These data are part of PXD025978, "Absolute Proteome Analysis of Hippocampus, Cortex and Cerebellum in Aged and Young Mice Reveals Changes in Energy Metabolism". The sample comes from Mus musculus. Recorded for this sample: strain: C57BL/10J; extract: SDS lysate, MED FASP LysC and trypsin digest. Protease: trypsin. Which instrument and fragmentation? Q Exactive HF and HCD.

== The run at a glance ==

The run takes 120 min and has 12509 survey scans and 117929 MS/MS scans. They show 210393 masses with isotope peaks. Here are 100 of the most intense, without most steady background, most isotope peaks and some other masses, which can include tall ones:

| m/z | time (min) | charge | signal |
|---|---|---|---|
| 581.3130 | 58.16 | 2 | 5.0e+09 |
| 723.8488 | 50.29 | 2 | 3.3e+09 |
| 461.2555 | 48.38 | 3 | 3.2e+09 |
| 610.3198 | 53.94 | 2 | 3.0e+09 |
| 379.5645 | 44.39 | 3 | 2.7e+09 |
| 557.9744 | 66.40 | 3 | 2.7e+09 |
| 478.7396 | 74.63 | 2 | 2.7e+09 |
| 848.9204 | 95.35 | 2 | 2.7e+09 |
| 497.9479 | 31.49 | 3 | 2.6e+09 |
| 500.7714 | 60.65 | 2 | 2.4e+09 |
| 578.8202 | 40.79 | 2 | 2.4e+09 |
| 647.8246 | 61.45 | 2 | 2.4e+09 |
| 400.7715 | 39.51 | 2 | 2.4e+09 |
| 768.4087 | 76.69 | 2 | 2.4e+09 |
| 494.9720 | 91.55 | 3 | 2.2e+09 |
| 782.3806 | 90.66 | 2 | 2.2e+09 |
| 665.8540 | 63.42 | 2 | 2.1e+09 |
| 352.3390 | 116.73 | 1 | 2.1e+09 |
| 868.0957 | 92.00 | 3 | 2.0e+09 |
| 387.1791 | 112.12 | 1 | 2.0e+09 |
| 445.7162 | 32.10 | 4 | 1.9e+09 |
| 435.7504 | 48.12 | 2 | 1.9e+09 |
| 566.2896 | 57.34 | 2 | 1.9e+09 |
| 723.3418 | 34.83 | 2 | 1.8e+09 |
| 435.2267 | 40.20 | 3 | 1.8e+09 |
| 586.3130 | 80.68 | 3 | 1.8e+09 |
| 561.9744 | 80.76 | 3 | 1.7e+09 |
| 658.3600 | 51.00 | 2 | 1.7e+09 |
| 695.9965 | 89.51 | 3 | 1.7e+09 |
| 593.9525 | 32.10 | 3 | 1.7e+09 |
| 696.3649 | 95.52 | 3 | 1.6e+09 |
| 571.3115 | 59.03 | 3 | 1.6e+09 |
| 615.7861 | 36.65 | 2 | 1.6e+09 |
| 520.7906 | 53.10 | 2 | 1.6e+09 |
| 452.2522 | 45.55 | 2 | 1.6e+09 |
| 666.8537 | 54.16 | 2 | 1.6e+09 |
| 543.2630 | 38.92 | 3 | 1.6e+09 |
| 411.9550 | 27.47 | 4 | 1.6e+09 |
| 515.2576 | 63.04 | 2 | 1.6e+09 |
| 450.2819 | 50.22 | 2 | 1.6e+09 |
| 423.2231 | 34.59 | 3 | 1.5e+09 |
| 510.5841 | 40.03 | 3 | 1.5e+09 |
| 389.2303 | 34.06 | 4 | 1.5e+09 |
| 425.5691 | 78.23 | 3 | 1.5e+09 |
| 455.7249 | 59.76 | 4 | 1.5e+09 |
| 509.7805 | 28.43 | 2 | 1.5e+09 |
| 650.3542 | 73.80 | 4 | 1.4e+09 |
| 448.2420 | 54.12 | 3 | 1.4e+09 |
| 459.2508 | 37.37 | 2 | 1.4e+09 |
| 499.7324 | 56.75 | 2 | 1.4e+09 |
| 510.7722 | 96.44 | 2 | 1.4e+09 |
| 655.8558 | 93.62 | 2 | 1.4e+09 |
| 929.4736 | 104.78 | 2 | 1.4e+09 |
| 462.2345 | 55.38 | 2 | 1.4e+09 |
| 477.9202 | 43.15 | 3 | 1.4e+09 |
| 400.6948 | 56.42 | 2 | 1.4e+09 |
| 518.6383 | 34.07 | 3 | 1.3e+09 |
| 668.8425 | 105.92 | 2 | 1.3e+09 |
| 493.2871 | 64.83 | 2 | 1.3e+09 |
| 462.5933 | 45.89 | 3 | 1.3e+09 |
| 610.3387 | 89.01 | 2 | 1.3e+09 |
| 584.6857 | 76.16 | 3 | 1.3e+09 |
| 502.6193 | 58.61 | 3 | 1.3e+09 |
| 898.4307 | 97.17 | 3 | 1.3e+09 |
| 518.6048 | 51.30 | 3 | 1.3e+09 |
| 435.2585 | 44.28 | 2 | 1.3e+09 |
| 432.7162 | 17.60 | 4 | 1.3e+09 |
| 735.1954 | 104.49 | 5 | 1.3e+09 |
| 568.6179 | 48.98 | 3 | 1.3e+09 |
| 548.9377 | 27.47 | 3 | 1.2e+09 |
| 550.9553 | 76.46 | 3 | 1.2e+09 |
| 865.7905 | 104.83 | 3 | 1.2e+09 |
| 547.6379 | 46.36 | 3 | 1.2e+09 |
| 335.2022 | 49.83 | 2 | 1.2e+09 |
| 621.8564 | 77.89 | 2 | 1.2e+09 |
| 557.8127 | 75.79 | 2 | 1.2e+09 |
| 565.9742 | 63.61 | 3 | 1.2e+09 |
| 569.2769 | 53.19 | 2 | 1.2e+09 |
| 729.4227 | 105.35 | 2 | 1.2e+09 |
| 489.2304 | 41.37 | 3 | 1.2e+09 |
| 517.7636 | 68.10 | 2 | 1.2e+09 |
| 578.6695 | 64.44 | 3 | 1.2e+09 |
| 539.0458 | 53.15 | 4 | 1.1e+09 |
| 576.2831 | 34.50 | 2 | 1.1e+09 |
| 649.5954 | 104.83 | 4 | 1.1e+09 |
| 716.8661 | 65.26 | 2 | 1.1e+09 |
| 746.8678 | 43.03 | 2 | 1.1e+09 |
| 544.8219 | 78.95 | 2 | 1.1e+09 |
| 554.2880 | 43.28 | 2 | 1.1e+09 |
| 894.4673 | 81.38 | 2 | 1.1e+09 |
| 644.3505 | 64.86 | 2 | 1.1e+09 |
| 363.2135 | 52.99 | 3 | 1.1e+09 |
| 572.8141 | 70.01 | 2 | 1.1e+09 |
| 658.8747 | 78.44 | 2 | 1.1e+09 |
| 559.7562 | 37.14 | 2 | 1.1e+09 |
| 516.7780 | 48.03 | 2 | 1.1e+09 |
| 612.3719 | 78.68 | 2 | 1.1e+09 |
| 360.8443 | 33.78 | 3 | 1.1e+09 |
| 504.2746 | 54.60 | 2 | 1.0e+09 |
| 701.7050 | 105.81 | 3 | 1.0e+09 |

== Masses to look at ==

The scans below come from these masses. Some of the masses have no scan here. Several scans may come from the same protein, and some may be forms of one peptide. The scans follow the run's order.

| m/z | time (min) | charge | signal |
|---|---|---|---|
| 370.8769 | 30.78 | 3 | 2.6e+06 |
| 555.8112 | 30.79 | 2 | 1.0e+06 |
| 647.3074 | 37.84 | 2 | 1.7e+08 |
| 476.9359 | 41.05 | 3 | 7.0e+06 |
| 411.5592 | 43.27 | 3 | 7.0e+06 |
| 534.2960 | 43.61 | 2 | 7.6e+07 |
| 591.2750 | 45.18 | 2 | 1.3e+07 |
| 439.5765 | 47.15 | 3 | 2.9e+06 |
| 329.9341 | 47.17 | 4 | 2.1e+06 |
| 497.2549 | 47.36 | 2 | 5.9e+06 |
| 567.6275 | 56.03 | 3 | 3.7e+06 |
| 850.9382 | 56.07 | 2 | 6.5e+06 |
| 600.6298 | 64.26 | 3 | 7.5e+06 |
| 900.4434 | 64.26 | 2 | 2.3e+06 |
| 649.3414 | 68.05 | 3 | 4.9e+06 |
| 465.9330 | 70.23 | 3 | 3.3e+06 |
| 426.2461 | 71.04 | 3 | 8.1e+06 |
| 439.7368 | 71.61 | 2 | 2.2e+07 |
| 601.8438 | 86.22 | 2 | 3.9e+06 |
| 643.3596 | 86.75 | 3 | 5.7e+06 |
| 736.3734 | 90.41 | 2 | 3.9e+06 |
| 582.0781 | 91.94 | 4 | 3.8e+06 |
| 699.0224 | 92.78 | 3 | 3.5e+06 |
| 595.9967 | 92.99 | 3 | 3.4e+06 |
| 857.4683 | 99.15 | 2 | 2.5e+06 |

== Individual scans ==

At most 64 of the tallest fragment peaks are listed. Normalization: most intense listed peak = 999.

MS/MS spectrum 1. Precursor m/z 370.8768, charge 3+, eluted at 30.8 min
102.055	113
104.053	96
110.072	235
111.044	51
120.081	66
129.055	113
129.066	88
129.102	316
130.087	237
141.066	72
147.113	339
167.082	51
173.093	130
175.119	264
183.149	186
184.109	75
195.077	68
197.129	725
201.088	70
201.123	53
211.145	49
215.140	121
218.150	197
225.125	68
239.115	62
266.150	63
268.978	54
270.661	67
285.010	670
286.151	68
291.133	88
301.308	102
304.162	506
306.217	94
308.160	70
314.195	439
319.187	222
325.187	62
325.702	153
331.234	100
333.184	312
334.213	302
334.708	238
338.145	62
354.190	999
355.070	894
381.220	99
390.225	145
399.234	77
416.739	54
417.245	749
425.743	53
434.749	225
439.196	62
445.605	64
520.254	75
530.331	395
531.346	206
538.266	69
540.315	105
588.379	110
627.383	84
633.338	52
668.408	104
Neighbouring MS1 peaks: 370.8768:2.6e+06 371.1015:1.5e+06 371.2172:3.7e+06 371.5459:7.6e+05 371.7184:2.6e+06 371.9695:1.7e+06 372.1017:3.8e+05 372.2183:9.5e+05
Peptide call: ELAEHTVIAK
ID confidence: near certain
Other candidates: none
Explained peaks: y1 (147.113), y1-H2O (129.102), y6(2+) (334.708), y1-NH3 (130.087), immonium H (110.072), y8(2+) (434.749), y5 (531.346), y2 (218.150), y6-H2O(2+) (325.702), y7-H2O(2+) (390.225), a2 (215.140), a1 (102.055), y6 (668.408), y3 (331.234), b2-H2O (225.125), int(AEH) (338.145), int(AEHT) (439.196), y2-NH3 (201.123), y8-H2O(2+) (425.743)

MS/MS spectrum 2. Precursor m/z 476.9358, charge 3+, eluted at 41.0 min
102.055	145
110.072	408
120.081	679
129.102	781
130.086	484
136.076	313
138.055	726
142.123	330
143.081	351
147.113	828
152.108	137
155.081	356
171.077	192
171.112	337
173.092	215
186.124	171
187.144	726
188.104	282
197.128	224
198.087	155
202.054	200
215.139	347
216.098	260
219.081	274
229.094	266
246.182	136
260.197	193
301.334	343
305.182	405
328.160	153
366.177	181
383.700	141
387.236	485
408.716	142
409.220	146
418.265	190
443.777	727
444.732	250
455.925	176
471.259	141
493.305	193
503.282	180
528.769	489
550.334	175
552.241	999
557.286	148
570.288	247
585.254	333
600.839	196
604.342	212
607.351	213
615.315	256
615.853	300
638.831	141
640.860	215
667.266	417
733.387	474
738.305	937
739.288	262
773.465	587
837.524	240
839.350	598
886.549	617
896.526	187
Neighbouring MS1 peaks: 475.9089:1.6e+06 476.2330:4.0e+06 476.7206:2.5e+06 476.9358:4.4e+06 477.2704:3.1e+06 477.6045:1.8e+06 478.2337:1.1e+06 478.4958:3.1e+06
Peptide call: NTNNVISVRVAGGK
ID confidence: very likely
Other candidates: none
Explained peaks: y1 (147.113), y1-H2O (129.102), y9(2+) (443.777), y9 (886.549), y8 (773.465), y8(2+) (387.236), y1-NH3 (130.086), a2 (188.104), b2 (216.098), y12(2+) (607.351), y11(2+) (550.334), y2-H2O (186.124), b2-H2O (198.087), int(NNV) (328.160), parent-NH3(3+) (471.259)

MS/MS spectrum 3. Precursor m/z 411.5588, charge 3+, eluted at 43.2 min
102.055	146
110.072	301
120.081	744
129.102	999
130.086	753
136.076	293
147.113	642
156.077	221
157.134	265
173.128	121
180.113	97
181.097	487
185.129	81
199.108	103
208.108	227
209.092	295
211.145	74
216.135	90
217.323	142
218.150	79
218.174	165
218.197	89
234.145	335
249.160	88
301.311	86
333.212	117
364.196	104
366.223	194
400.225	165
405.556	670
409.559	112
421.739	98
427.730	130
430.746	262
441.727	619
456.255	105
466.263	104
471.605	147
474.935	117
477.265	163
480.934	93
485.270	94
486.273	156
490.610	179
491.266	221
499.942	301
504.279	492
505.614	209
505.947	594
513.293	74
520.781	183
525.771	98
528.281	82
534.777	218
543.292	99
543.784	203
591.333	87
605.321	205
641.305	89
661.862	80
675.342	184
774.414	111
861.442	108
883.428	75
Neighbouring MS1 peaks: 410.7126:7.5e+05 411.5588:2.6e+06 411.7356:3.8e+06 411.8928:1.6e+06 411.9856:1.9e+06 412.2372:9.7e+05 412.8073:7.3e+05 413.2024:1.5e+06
Peptide call: QPFERLEVSK
ID confidence: near certain
Other candidates: none
Explained peaks: y1-H2O (129.102), y1-NH3 (130.086), immonium F (120.081), parent-H2O(3+) (405.556), y1 (147.113), b7-H2O(2+) (441.727), y8(2+) (504.279), y2 (234.145), b2-NH3 (209.092), y7(2+) (430.746), b2-H2O (208.108), b8-H2O(2+) (491.266), b9-H2O(2+) (534.777), b9(2+) (543.784), y6(2+) (366.223), immonium E (102.055), y3 (333.212), y7-H2O(2+) (421.739), y2-H2O (216.135), b5-NH3 (641.305), int(ERLE) (528.281), b7-NH3 (883.428)

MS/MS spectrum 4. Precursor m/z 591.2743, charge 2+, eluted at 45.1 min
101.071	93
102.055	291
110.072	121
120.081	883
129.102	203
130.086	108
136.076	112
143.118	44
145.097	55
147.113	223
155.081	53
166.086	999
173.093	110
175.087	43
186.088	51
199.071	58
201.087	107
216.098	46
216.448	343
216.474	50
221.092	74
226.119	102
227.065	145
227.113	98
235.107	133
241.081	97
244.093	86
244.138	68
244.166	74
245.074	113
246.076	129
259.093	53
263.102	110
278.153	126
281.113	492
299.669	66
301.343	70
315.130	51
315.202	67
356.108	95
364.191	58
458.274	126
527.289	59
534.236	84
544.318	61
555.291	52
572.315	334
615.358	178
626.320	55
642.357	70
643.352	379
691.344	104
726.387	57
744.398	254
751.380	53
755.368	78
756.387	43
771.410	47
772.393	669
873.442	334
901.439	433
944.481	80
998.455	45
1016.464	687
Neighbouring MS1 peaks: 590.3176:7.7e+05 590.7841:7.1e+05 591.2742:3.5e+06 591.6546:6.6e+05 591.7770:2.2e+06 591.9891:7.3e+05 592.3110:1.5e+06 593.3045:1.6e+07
Peptide call: SRTLNAEEDF
ID confidence: near certain
Other candidates: none
Explained peaks: y1 (166.086), immonium F (120.081), b9 (1016.464), b7 (772.393), y2 (281.113), b8 (901.439), b6 (643.352), b5 (572.315), a8 (873.442), immonium E (102.055), a7 (744.398), a6 (615.358), int(ED-H2O) (227.065), b4 (458.274), int(ED) (245.074), int(AE-CO) (173.093), y2-H2O (263.102), int(AE) (201.087), b2-NH3 (227.113), int(EE-H2O) (241.081), b7-NH3 (755.368), b2 (244.138), a5 (544.318), b6-NH3 (626.320), int(EE) (259.093), b5-NH3 (555.291), int(NA) (186.088), int(NAE) (315.130), b9-H2O (998.455)

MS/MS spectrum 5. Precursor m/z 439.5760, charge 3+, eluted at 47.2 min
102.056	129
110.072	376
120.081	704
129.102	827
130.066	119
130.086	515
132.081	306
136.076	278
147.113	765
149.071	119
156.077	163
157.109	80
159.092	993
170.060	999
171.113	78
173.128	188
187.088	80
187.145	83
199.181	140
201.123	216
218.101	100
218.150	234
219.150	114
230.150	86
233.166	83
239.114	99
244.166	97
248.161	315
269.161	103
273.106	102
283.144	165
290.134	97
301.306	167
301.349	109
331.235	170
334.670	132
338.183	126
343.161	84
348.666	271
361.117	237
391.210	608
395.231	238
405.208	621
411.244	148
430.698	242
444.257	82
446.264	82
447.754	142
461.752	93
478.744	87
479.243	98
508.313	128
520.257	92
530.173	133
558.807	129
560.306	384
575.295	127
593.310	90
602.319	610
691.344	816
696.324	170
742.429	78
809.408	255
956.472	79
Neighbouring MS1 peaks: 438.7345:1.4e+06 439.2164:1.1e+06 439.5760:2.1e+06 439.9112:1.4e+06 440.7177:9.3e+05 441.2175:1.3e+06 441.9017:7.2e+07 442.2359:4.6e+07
Peptide call: LSSRMPHLFTK
ID confidence: near certain
Other candidates: none
Explained peaks: y1-H2O (129.102), y1 (147.113), immonium F (120.081), b7(2+) (405.208), y10(2+) (602.319), y1-NH3 (130.086), immonium H (110.072), y2 (248.161), b7 (809.408), y3 (395.231), b2 (201.123), a2 (173.128), y9(2+) (558.807), y4 (508.313), b5 (575.295), int(MPHL) (479.243), b8(2+) (461.752), y10-H2O(2+) (593.310), y2-H2O (230.150), b4 (444.257), y6 (742.429)

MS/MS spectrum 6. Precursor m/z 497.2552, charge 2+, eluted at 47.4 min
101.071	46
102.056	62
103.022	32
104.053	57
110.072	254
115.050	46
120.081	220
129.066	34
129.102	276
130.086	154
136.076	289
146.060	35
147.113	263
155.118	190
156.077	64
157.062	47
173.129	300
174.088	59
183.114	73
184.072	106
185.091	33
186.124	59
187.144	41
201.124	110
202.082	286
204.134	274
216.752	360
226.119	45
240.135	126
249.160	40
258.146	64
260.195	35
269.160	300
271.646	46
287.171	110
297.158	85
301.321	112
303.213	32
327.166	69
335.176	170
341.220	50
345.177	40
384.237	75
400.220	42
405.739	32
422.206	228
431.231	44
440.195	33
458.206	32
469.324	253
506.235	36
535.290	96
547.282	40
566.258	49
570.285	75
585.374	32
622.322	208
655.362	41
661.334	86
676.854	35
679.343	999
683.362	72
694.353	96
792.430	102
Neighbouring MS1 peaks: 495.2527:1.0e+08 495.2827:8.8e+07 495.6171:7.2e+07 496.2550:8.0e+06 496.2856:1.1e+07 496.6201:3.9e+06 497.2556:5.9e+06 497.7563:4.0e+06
Peptide call: GGSLGSLSMGK
ID confidence: near certain
Other candidates: none
Explained peaks: y7 (679.343), int(SL-CO) (173.129), b3 (202.082), y1-H2O (129.102), y2 (204.134), y1 (147.113), y4 (422.206), y6 (622.322), y3 (335.176), y1-NH3 (130.086), int(GSL-H2O) (240.135), int(SL) (201.124), b3-H2O (184.072), y8 (792.430), y5 (535.290), y7-H2O (661.334), b4-H2O (297.158), int(SL-H2O) (183.114), int(GSL) (258.146), a3 (174.088), y2-H2O (186.124), immonium M (104.053), b2 (115.050), y9-H2O(2+) (431.231), int(SLGS) (345.177)

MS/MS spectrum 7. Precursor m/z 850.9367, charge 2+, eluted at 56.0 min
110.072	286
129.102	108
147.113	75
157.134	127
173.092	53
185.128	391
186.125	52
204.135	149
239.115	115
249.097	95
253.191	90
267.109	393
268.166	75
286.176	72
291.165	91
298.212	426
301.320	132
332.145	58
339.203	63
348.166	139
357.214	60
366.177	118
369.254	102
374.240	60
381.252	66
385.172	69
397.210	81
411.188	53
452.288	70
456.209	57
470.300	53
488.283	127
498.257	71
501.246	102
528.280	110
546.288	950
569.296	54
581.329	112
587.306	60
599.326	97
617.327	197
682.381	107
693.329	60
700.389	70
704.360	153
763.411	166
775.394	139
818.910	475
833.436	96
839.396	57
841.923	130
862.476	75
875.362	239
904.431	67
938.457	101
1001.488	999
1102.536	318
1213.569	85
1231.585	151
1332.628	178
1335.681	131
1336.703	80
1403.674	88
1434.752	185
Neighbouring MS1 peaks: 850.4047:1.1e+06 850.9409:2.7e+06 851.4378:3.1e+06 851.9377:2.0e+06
Peptide call: HEVSGETVVFQGGGLGK
ID confidence: near certain
Other candidates: none
Explained peaks: b2 (267.109), immonium H (110.072), y15 (1434.752), y8 (763.411), y2 (204.135), b3-H2O (348.166), y14 (1335.681), parent-H2O(2+) (841.923), y6 (488.283), b3 (366.177), a2 (239.115), y1-H2O (129.102), b9 (938.457), b2-H2O (249.097), y1 (147.113), y9 (862.476), y4-NH3 (357.214), y4 (374.240), b8 (839.396), b8-H2O(2+) (411.188), y2-H2O (186.125)
Probably mixed in: ALLATETPEASAPGTSGK [z=2] - b2 (185.128), y3 (291.165), b3 (298.212), b5 (470.300), y6 (546.288), y7 (617.327), b7 (700.389), y8 (704.360), y9 (775.394), y10 (904.431), y11 (1001.488), y12 (1102.536), y13 (1231.585), y14 (1332.628)

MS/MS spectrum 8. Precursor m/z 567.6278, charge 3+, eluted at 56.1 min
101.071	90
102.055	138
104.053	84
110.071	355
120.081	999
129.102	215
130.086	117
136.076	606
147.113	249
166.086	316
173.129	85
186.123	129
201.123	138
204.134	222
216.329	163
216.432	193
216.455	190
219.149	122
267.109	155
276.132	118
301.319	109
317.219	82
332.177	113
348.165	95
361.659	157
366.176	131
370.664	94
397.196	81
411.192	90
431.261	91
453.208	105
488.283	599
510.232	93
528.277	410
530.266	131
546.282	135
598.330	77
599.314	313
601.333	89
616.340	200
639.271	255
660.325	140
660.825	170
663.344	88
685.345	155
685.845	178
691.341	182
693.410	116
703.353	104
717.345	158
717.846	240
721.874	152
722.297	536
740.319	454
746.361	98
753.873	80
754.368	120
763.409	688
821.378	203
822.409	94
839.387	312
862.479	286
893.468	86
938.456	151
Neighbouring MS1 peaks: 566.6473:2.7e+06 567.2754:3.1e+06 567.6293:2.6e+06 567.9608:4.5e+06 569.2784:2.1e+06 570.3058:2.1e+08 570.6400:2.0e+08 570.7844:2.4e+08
Same neutral mass as scan 7, in a different charge state and at about the same time. Shared peaks include that scan's b3, b8, b9, y1, y2, y6, y8 and y9.
Peptide call: HEVSGETVVFQGGGLGK
ID confidence: very likely
Other candidates: none
Explained peaks: immonium F (120.081), y8 (763.409), y6 (488.283), b7 (740.319), immonium H (110.071), y7-NH3 (599.314), b8 (839.387), y9 (862.479), b6 (639.271), y1 (147.113), y2 (204.134), y1-H2O (129.102), b8-H2O (821.378), y7 (616.340), b7-H2O(2+) (361.659), b2 (267.109), b9 (938.456), int(TV) (201.123), immonium E (102.055), b3 (366.176), y2-H2O (186.123), int(FQ) (276.132), y1-NH3 (130.086), b4 (453.208), b3-H2O (348.165), b7(2+) (370.664), b5 (510.232), y5 (431.261), b8-H2O(2+) (411.192), immonium Q (101.071), int(TV-CO) (173.129), y3 (317.219)

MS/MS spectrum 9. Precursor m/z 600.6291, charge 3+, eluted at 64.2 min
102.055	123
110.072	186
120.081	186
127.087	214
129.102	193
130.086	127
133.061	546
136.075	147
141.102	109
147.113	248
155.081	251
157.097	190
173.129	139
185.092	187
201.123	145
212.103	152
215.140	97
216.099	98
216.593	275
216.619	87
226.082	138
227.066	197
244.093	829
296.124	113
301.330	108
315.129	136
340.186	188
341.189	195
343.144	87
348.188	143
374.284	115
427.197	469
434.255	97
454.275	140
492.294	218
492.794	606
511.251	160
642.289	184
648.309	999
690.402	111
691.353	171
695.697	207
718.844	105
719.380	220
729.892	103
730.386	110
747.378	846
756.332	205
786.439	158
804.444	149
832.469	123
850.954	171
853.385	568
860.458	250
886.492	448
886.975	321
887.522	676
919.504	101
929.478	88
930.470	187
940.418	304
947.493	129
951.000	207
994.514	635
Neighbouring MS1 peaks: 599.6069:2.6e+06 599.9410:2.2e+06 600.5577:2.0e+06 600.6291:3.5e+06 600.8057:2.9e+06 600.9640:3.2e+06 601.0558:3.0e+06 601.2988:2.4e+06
Peptide call: RNFTEVLSPNMYNSK
ID confidence: near certain
Other candidates: none
Explained peaks: b5 (648.309), b6 (747.378), y7 (853.385), y7(2+) (427.197), y8 (940.418), b7 (860.458), y1 (147.113), a6 (719.380), y6 (756.332), y1-H2O (129.102), b8-NH3 (930.470), immonium F (120.081), y5 (642.289), y4 (511.251), immonium Y (136.075), y3 (348.188), b8 (947.493), y1-NH3 (130.086), immonium E (102.055), a7 (832.469), a8 (919.504), b8-H2O (929.478), int(PNM) (343.144)

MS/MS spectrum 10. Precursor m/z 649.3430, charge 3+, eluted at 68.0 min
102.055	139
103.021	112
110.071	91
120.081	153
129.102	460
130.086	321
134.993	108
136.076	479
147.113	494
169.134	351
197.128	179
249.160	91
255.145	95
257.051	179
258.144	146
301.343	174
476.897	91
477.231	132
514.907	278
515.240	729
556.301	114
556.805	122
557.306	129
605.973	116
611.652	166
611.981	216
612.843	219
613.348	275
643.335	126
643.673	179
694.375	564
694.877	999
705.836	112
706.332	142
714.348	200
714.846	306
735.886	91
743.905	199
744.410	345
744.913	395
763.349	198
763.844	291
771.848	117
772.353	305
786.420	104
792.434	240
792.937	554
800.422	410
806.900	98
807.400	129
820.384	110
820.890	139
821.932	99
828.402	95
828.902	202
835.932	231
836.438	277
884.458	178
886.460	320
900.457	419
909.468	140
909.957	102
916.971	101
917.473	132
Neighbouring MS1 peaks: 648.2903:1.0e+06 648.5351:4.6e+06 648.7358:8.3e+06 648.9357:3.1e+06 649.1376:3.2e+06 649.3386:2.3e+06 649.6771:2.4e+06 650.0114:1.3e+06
Peptide call: IPEAIRRNFELMEAEK
ID confidence: very likely
Other candidates: none
Explained peaks: y1 (147.113), y1-H2O (129.102), b15(2+) (900.457), b13(2+) (800.422), y1-NH3 (130.086), b14(2+) isotope (836.438), b14(2+) (835.932), y15(3+) isotope (611.981), parent-NH3(3+) (643.673), y15(3+) (611.652), immonium F (120.081), y2-H2O (258.144), immonium E (102.055), y15(2+) isotope (917.473), parent-H2O(3+) (643.335), y15(2+) (916.971), b12(2+) (735.886)

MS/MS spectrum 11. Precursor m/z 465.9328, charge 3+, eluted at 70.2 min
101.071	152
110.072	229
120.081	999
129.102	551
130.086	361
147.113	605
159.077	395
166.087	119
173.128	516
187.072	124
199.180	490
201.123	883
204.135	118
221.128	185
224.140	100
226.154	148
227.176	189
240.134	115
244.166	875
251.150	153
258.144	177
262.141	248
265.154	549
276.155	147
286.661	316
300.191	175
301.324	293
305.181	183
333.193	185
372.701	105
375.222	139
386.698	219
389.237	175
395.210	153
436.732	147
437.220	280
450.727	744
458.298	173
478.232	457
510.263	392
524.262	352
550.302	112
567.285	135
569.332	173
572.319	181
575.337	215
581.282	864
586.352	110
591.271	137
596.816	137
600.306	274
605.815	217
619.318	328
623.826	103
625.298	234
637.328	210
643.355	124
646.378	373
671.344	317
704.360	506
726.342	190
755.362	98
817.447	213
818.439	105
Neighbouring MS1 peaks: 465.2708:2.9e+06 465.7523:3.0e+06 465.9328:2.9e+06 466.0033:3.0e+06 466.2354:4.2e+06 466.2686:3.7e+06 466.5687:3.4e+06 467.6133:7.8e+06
Peptide call: IHGEISIASVIEK
ID confidence: near certain
Other candidates: none
Explained peaks: y1 (147.113), y1-H2O (129.102), y6 (646.378), y1-NH3 (130.086), b6-H2O (619.318), b4 (437.220), immonium H (110.072), y5 (575.337), b6 (637.328), y2-H2O (258.144), y3 (389.237), b2 (251.150), y2 (276.155), b5 (550.302)

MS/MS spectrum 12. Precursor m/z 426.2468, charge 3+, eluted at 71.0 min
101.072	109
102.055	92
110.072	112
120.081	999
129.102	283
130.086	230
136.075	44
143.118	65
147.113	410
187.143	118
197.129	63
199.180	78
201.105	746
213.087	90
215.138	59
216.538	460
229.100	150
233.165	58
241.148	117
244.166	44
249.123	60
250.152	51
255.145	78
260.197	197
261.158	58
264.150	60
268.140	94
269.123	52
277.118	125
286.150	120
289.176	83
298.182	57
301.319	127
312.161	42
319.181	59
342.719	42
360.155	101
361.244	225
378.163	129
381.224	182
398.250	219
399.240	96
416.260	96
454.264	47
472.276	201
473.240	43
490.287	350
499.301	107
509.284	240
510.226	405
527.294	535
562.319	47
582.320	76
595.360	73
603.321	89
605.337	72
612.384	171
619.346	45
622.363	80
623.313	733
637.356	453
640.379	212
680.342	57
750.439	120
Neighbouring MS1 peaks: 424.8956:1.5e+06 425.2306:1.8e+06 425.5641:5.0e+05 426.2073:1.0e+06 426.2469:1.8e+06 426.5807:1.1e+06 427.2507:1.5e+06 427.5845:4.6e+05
Peptide call: ERLQLFETLK
ID confidence: near certain
Other candidates: none
Explained peaks: immonium F (120.081), b4 (527.294), y5 (637.356), y1 (147.113), y4 (490.287), y1-H2O (129.102), b4-H2O (509.284), y1-NH3 (130.086), y3 (361.244), int(RLQ) (398.250), b5 (640.379), y4-H2O (472.276), y2 (260.197), b3-H2O (381.224), a5 (612.384), int(FET) (378.163), int(FE) (277.118), b2 (286.150), y6 (750.439), int(TL-CO) (187.143), immonium Q (101.072), a4 (499.301), int(FET-H2O) (360.155), b2-H2O (268.140), a1 (102.055), b5-H2O (622.363), b4-H2O(2+) (255.145), int(TL-H2O) (197.129), int(FE-CO) (249.123), b4(2+) (264.150), y5(2+) (319.181), int(TL) (215.138), int(LF) (261.158), int(LF-CO) (233.165), b2-NH3 (269.123), y5-H2O (619.346)

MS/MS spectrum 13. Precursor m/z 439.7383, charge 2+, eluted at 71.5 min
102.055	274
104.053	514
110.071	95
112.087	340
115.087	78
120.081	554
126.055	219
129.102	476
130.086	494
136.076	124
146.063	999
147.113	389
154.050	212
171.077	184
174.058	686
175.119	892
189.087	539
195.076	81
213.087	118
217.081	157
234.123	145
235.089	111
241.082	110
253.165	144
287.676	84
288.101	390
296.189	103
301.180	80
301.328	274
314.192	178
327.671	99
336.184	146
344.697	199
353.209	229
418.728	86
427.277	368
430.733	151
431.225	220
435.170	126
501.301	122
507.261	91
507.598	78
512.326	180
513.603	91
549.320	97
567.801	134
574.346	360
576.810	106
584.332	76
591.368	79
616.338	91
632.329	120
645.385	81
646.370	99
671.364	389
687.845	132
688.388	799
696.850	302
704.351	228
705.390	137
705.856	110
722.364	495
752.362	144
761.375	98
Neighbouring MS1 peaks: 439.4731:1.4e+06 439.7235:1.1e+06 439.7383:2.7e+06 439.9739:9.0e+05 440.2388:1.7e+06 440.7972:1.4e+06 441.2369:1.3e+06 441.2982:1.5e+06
Peptide call: TMCVRLR
ID confidence: likely
Other candidates: none
Explained peaks: y1 (175.119), immonium M (104.053), y3-NH3 (427.277), immonium R-NH3 (112.087), b6 (704.351), parent-NH3(2+) (431.225), parent-H2O(2+) (430.733), b4 (435.170), y5 (646.370)

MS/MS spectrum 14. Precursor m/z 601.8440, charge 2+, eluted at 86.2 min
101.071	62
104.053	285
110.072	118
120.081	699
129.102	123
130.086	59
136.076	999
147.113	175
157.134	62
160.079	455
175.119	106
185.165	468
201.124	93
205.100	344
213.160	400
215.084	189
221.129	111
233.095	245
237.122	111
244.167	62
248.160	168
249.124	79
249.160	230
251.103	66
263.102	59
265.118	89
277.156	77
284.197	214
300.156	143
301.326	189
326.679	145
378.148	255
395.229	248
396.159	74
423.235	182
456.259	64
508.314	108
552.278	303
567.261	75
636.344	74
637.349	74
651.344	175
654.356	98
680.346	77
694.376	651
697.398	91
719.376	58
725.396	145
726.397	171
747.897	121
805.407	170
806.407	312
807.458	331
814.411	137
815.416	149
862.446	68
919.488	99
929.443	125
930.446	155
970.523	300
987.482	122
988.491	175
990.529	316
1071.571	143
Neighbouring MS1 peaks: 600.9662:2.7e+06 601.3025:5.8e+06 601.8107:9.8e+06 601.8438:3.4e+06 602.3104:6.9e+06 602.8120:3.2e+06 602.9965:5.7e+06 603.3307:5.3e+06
Peptide call: IVAISCAADVLK
ID confidence: very likely
Other candidates: none
Explained peaks: a2 (185.165), b2 (213.160), y10 (990.529), y8 (806.407), b3 (284.197), y1 (147.113), y1-H2O (129.102), y9 (919.488), y1-NH3 (130.086), y7 (719.376)
Probably mixed in: GRELPTAFDYVEFTR [z=3] - y1 (175.119), y3 (423.235), b4 (456.259), y4 (552.278), y5 (651.344), b6 (654.356), b7 (725.396), y6 (814.411)

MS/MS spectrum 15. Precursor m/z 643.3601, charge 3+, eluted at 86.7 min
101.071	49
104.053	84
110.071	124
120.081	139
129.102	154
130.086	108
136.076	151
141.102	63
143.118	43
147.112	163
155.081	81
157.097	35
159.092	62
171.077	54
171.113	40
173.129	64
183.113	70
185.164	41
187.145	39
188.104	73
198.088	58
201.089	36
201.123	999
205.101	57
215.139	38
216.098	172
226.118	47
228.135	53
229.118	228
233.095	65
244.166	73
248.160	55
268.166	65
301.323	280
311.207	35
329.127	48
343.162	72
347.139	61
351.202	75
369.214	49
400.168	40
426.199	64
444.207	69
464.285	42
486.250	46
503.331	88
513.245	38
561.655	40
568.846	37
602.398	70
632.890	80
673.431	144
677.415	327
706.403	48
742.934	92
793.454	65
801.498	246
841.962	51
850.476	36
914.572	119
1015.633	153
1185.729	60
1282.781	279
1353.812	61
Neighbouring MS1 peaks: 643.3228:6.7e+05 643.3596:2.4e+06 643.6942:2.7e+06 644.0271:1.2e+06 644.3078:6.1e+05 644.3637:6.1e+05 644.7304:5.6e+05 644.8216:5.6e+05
Peptide call: DLNTMAPGLTIQAVRVTK
ID confidence: near certain
Other candidates: none
Explained peaks: a2 (201.123), y13(2+) (677.415), y12 (1282.781), y7 (801.498), b2 (229.118), int(NT) (216.098), y1 (147.112), y1-H2O (129.102), y9 (1015.633), y6 (673.431), y8 (914.572), y1-NH3 (130.086), y14(2+) (742.934), y4 (503.331), immonium M (104.053), int(PG) (155.081), y12-H2O(2+) (632.890), int(NT-CO) (188.104), b3 (343.162), y5 (602.398), b4 (444.207), int(TM) (233.095), y15(2+) (793.454), int(PGL) (268.166), b4-H2O (426.199), y13 (1353.812), int(NTM) (347.139), y11 (1185.729), int(NT-H2O) (198.088), int(TM-CO) (205.101), y2 (248.160), int(LN) (228.135), y16-NH3(2+) (841.962), immonium Q (101.071), int(PGLT) (369.214), int(NTM-H2O) (329.127), int(APG) (226.118), int(GL-CO) (143.118), int(GL) (171.113), int(LT-CO) (187.145), int(LT) (215.139), y16(2+) (850.476)

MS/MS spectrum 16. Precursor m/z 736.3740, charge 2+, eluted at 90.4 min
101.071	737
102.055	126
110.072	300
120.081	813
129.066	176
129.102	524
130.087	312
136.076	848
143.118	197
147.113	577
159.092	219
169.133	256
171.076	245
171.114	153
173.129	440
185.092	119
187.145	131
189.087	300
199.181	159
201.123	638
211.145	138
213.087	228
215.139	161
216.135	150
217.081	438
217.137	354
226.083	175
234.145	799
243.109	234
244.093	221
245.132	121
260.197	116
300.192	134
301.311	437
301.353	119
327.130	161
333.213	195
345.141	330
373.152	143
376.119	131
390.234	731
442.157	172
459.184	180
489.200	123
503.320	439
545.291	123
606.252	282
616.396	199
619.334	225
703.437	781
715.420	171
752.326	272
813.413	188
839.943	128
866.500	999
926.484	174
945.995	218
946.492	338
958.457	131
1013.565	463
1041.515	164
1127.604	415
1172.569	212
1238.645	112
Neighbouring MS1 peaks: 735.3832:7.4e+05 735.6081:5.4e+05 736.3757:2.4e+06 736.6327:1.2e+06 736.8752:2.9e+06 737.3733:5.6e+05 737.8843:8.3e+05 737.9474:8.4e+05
Peptide call: SLVMDIGPYYSVK
ID confidence: very likely
Other candidates: none
Explained peaks: immonium Y (136.076), b2 (201.123), y1 (147.113), y1-H2O (129.102), a2 (173.129), y1-NH3 (130.087), y10 (1172.569), y3 (333.213), b8 (813.413), y8 (926.484), y9 (1041.515), b3 (300.192), b9-H2O (958.457)

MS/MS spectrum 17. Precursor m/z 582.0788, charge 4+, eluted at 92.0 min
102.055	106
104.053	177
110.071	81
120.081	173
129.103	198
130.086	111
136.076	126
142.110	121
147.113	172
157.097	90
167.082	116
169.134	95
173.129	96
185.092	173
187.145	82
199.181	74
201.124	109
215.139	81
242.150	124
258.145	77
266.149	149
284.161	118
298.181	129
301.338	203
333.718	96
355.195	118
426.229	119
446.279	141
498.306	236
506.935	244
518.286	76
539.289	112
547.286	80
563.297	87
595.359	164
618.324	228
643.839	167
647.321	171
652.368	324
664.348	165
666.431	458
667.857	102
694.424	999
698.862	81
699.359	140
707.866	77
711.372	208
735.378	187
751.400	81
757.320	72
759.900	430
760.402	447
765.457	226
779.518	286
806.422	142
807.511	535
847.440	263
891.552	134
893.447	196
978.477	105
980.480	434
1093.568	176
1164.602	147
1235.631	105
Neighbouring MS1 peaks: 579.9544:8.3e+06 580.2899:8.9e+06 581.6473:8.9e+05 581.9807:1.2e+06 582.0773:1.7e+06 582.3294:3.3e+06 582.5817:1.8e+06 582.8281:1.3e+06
Peptide call: VRLEPVLPSVAALSSAATMERK
ID confidence: near certain
Other candidates: none
Explained peaks: b6 (694.424), b7 (807.511), a6 (666.431), y15(2+) isotope (760.402), y9 (980.480), y15(2+) (759.900), a7 (779.518), y15(3+) (506.935), b4 (498.306), y12(2+) (618.324), y14(2+) (711.372), y1-H2O (129.103), y8 (893.447), y6 (735.378), immonium M (104.053), y10 (1093.568), b2-NH3(2+) (120.081), int(PS) (185.092), y1 (147.113), y5-NH3 (647.321), y5 (664.348), b5 (595.359), int(PSV-H2O) (266.149), y11 (1164.602), y7 (806.422), b5(2+) (298.181), int(VAA) (242.150), int(PSVA) (355.195), int(PSV) (284.161), int(PS-H2O) (167.082), y1-NH3 (130.086), int(LS) (201.124), immonium E (102.055), y12 (1235.631), y13(2+) (667.857), int(LS-CO) (173.129), int(PS-CO) (157.097), y4 (563.297), y10(2+) (547.286), int(SVA) (258.145)
Probably mixed in: KPSPEILMSLEELEK [z=3] - y4 (518.286), b6 (652.368), y7 (847.440), y8 (978.477)

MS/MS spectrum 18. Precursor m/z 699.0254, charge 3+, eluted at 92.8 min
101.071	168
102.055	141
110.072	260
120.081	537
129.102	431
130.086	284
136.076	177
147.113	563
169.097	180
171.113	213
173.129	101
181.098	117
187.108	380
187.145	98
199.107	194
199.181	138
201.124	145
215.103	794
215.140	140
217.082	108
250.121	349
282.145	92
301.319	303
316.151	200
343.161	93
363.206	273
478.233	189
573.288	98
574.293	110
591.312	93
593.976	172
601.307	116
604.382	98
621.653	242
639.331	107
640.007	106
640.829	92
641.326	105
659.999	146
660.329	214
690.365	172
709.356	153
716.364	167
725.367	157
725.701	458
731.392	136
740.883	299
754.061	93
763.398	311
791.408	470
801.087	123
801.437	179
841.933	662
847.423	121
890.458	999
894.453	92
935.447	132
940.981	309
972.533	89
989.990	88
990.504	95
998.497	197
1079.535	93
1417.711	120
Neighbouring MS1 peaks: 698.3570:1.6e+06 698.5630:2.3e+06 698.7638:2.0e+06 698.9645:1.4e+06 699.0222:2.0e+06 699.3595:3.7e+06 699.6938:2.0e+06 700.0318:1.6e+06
Peptide call: VDTPTTTVYRCGPLIDLCK
ID confidence: near certain
Other candidates: none
Explained peaks: y16(2+) (890.458), b2 (215.103), y15(2+) (841.933), y1 (147.113), y14(2+) (791.408), y1-H2O (129.102), a2 (187.108), y2 (250.121), y17(2+) (940.981), y13(2+) (740.883), y1-NH3 (130.086), y3 (363.206), int(TP-CO) (171.113), b3 (316.151), y18(2+) (998.497), int(TP) (199.107), y4 (478.233), immonium Y (136.076), y12(2+) (690.365), y16(3+) (593.976), int(TV) (201.124), int(TP-H2O) (181.098), y5-NH3 (574.293), int(DT) (217.082), y11(2+) isotope (641.326), int(TV-CO) (173.129), y5 (591.312), y11(2+) (640.829), y18-NH3(2+) (989.990)

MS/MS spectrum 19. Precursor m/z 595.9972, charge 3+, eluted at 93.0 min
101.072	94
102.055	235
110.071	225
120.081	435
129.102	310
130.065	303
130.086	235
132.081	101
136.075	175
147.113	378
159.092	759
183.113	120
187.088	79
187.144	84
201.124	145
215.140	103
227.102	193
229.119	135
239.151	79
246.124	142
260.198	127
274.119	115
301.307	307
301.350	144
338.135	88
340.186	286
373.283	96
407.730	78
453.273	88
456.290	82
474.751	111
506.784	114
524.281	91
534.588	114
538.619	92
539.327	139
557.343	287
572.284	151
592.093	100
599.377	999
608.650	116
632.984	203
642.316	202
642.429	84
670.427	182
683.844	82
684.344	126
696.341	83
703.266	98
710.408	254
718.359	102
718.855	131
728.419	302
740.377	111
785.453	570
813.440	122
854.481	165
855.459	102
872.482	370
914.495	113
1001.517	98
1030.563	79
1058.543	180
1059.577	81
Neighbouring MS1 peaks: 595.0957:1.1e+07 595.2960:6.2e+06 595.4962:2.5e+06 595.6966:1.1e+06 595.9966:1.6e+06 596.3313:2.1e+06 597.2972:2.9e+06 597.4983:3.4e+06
Peptide call: VRSLTLDSWEPELLK
ID confidence: near certain
Other candidates: none
Explained peaks: y5 (599.377), immonium W (159.092), b7 (785.453), b2-NH3(2+) (120.081), y1 (147.113), b8 (872.482), y1-H2O (129.102), y6 (728.419), b5 (557.343), int(PEL) (340.186), y6-H2O (710.408), immonium E (102.055), y1-NH3 (130.086), int(EP) (227.102), b6 (670.427), b9 (1058.543), b8-H2O (854.481), int(SL) (201.124), int(SW-CO) (246.124), b5-H2O (539.327), int(LD) (229.119), y2 (260.198), int(SL-H2O) (183.113), int(SW) (274.119), y7 (914.495), int(LT) (215.140), b8-NH3 (855.459), y8 (1001.517), y3 (373.283), int(PELL) (453.273), a6 (642.429), y3(2+) (187.144), b4 (456.290), a9 (1030.563), b2-NH3 (239.151)

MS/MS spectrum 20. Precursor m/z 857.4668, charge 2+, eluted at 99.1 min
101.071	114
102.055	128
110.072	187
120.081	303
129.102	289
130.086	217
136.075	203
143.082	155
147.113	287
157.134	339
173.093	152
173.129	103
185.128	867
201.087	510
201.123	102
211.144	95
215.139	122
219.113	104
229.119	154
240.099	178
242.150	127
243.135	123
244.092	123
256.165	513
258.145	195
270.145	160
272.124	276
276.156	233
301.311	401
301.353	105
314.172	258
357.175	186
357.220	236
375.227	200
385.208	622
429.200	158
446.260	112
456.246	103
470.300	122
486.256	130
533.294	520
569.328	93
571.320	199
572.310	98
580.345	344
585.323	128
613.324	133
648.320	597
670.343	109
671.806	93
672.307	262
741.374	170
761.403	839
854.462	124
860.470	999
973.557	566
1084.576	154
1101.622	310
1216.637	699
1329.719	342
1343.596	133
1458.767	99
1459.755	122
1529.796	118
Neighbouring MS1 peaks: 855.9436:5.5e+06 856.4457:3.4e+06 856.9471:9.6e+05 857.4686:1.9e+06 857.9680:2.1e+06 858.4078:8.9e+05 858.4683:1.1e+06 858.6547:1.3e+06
Peptide call: LAAELDQLVIDSAVEK
ID confidence: near certain
Other candidates: none
Explained peaks: y8 (860.470), b2 (185.128), y7 (761.403), y11 (1216.637), b4 (385.208), y6 (648.320), y9 (973.557), y5 (533.294), b3 (256.165), int(AE) (201.087), y12 (1329.719), a2 (157.134), y10 (1101.622), y1-H2O (129.102), y1 (147.113), int(AAE) (272.124), int(AEL) (314.172), y2 (276.156), y1-NH3 (130.086), y3 (375.227), y2-H2O (258.145), int(LDQ) (357.175), b7 (741.374), int(AELD) (429.200), int(AA) (143.082), y10-NH3 (1084.576), int(LD) (229.119), int(AE-CO) (173.093), b6 (613.324), immonium E (102.055), a6 (585.323), int(QL) (242.150), b8 (854.462), int(EL) (243.135), int(DQ) (244.092), int(EL-CO) (215.139), y14 (1529.796), immonium Q (101.071), y4 (446.260), int(DQLV) (456.246), int(LD-CO) (201.123), y13 (1458.767)

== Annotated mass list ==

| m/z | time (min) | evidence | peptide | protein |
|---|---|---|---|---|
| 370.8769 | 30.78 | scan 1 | ELAEHTVIAK | Tars3 |
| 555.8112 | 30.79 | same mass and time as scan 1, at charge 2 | ELAEHTVIAK | Tars3 |
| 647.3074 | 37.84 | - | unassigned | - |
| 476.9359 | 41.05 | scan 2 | NTNNVISVRVAGGK | Tars3 |
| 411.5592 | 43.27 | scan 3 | QPFERLEVSK | Tars3 |
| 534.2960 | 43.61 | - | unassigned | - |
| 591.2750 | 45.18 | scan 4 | SRTLNAEEDF | Tars3 |
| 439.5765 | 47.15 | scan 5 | LSSRMPHLFTK | Ecpas |
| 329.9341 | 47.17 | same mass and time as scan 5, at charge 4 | LSSRMPHLFTK | Ecpas |
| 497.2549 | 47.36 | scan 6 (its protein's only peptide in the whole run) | GGSLGSLSMGK | Ccdc136 (rests on one peptide) |
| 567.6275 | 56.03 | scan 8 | HEVSGETVVFQGGGLGK | Ecpas |
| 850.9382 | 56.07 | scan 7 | HEVSGETVVFQGGGLGK | Ecpas |
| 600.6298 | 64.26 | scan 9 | RNFTEVLSPNMYNSK | Tars3 |
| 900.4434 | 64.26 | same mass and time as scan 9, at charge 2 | RNFTEVLSPNMYNSK | Tars3 |
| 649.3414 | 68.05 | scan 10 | IPEAIRRNFELMEAEK | Erlin1 |
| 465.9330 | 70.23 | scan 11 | IHGEISIASVIEK | Tars3 |
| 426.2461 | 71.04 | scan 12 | ERLQLFETLK | Tars3 |
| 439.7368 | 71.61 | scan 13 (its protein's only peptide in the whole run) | TMCVRLR (uncertain) | Speer4f2, if the peptide is right (rests on one peptide) |
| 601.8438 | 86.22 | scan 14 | IVAISCAADVLK | Ecpas |
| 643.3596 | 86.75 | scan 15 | DLNTMAPGLTIQAVRVTK | Erlin1 |
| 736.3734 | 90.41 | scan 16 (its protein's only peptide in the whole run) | SLVMDIGPYYSVK | Rpp40 (rests on one peptide) |
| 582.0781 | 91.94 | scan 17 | VRLEPVLPSVAALSSAATMERK | Acap3 |
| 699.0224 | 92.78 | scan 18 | VDTPTTTVYRCGPLIDLCK | Tars3 |
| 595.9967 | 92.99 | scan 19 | VRSLTLDSWEPELLK | Acap3 |
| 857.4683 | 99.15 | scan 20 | LAAELDQLVIDSAVEK | Acap3 |

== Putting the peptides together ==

- Scans 1, 2, 3, 4, 9, 11, 12 and 18: 8 peptides of Threonine--tRNA ligase 2, cytoplasmic (Tars3, Q8BLY2). These scans cover residues 122-131, 145-158, 179-188, 281-290, 311-329, 434-448, 762-774 and 781-790 of its 790 residues.
- Scans 5, 7, 8 and 14: 3 peptides of Proteasome adapter and scaffold protein ECM29 (Ecpas, Q6PDI5). These scans cover residues 421-431, 1035-1051 and 1628-1639 of its 1840 residues.
- Scans 10 and 15: 2 peptides of Erlin-1 (Erlin1, Q91X78). These scans cover residues 157-174 and 177-192 of its 348 residues.
- Scans 17, 19 and 20: 3 peptides of Arf-GAP with coiled-coil, ANK repeat and PH domain-containing protein (Acap3, Q6NXL5). These scans cover residues 218-233, 455-469 and 554-575 of its 833 residues.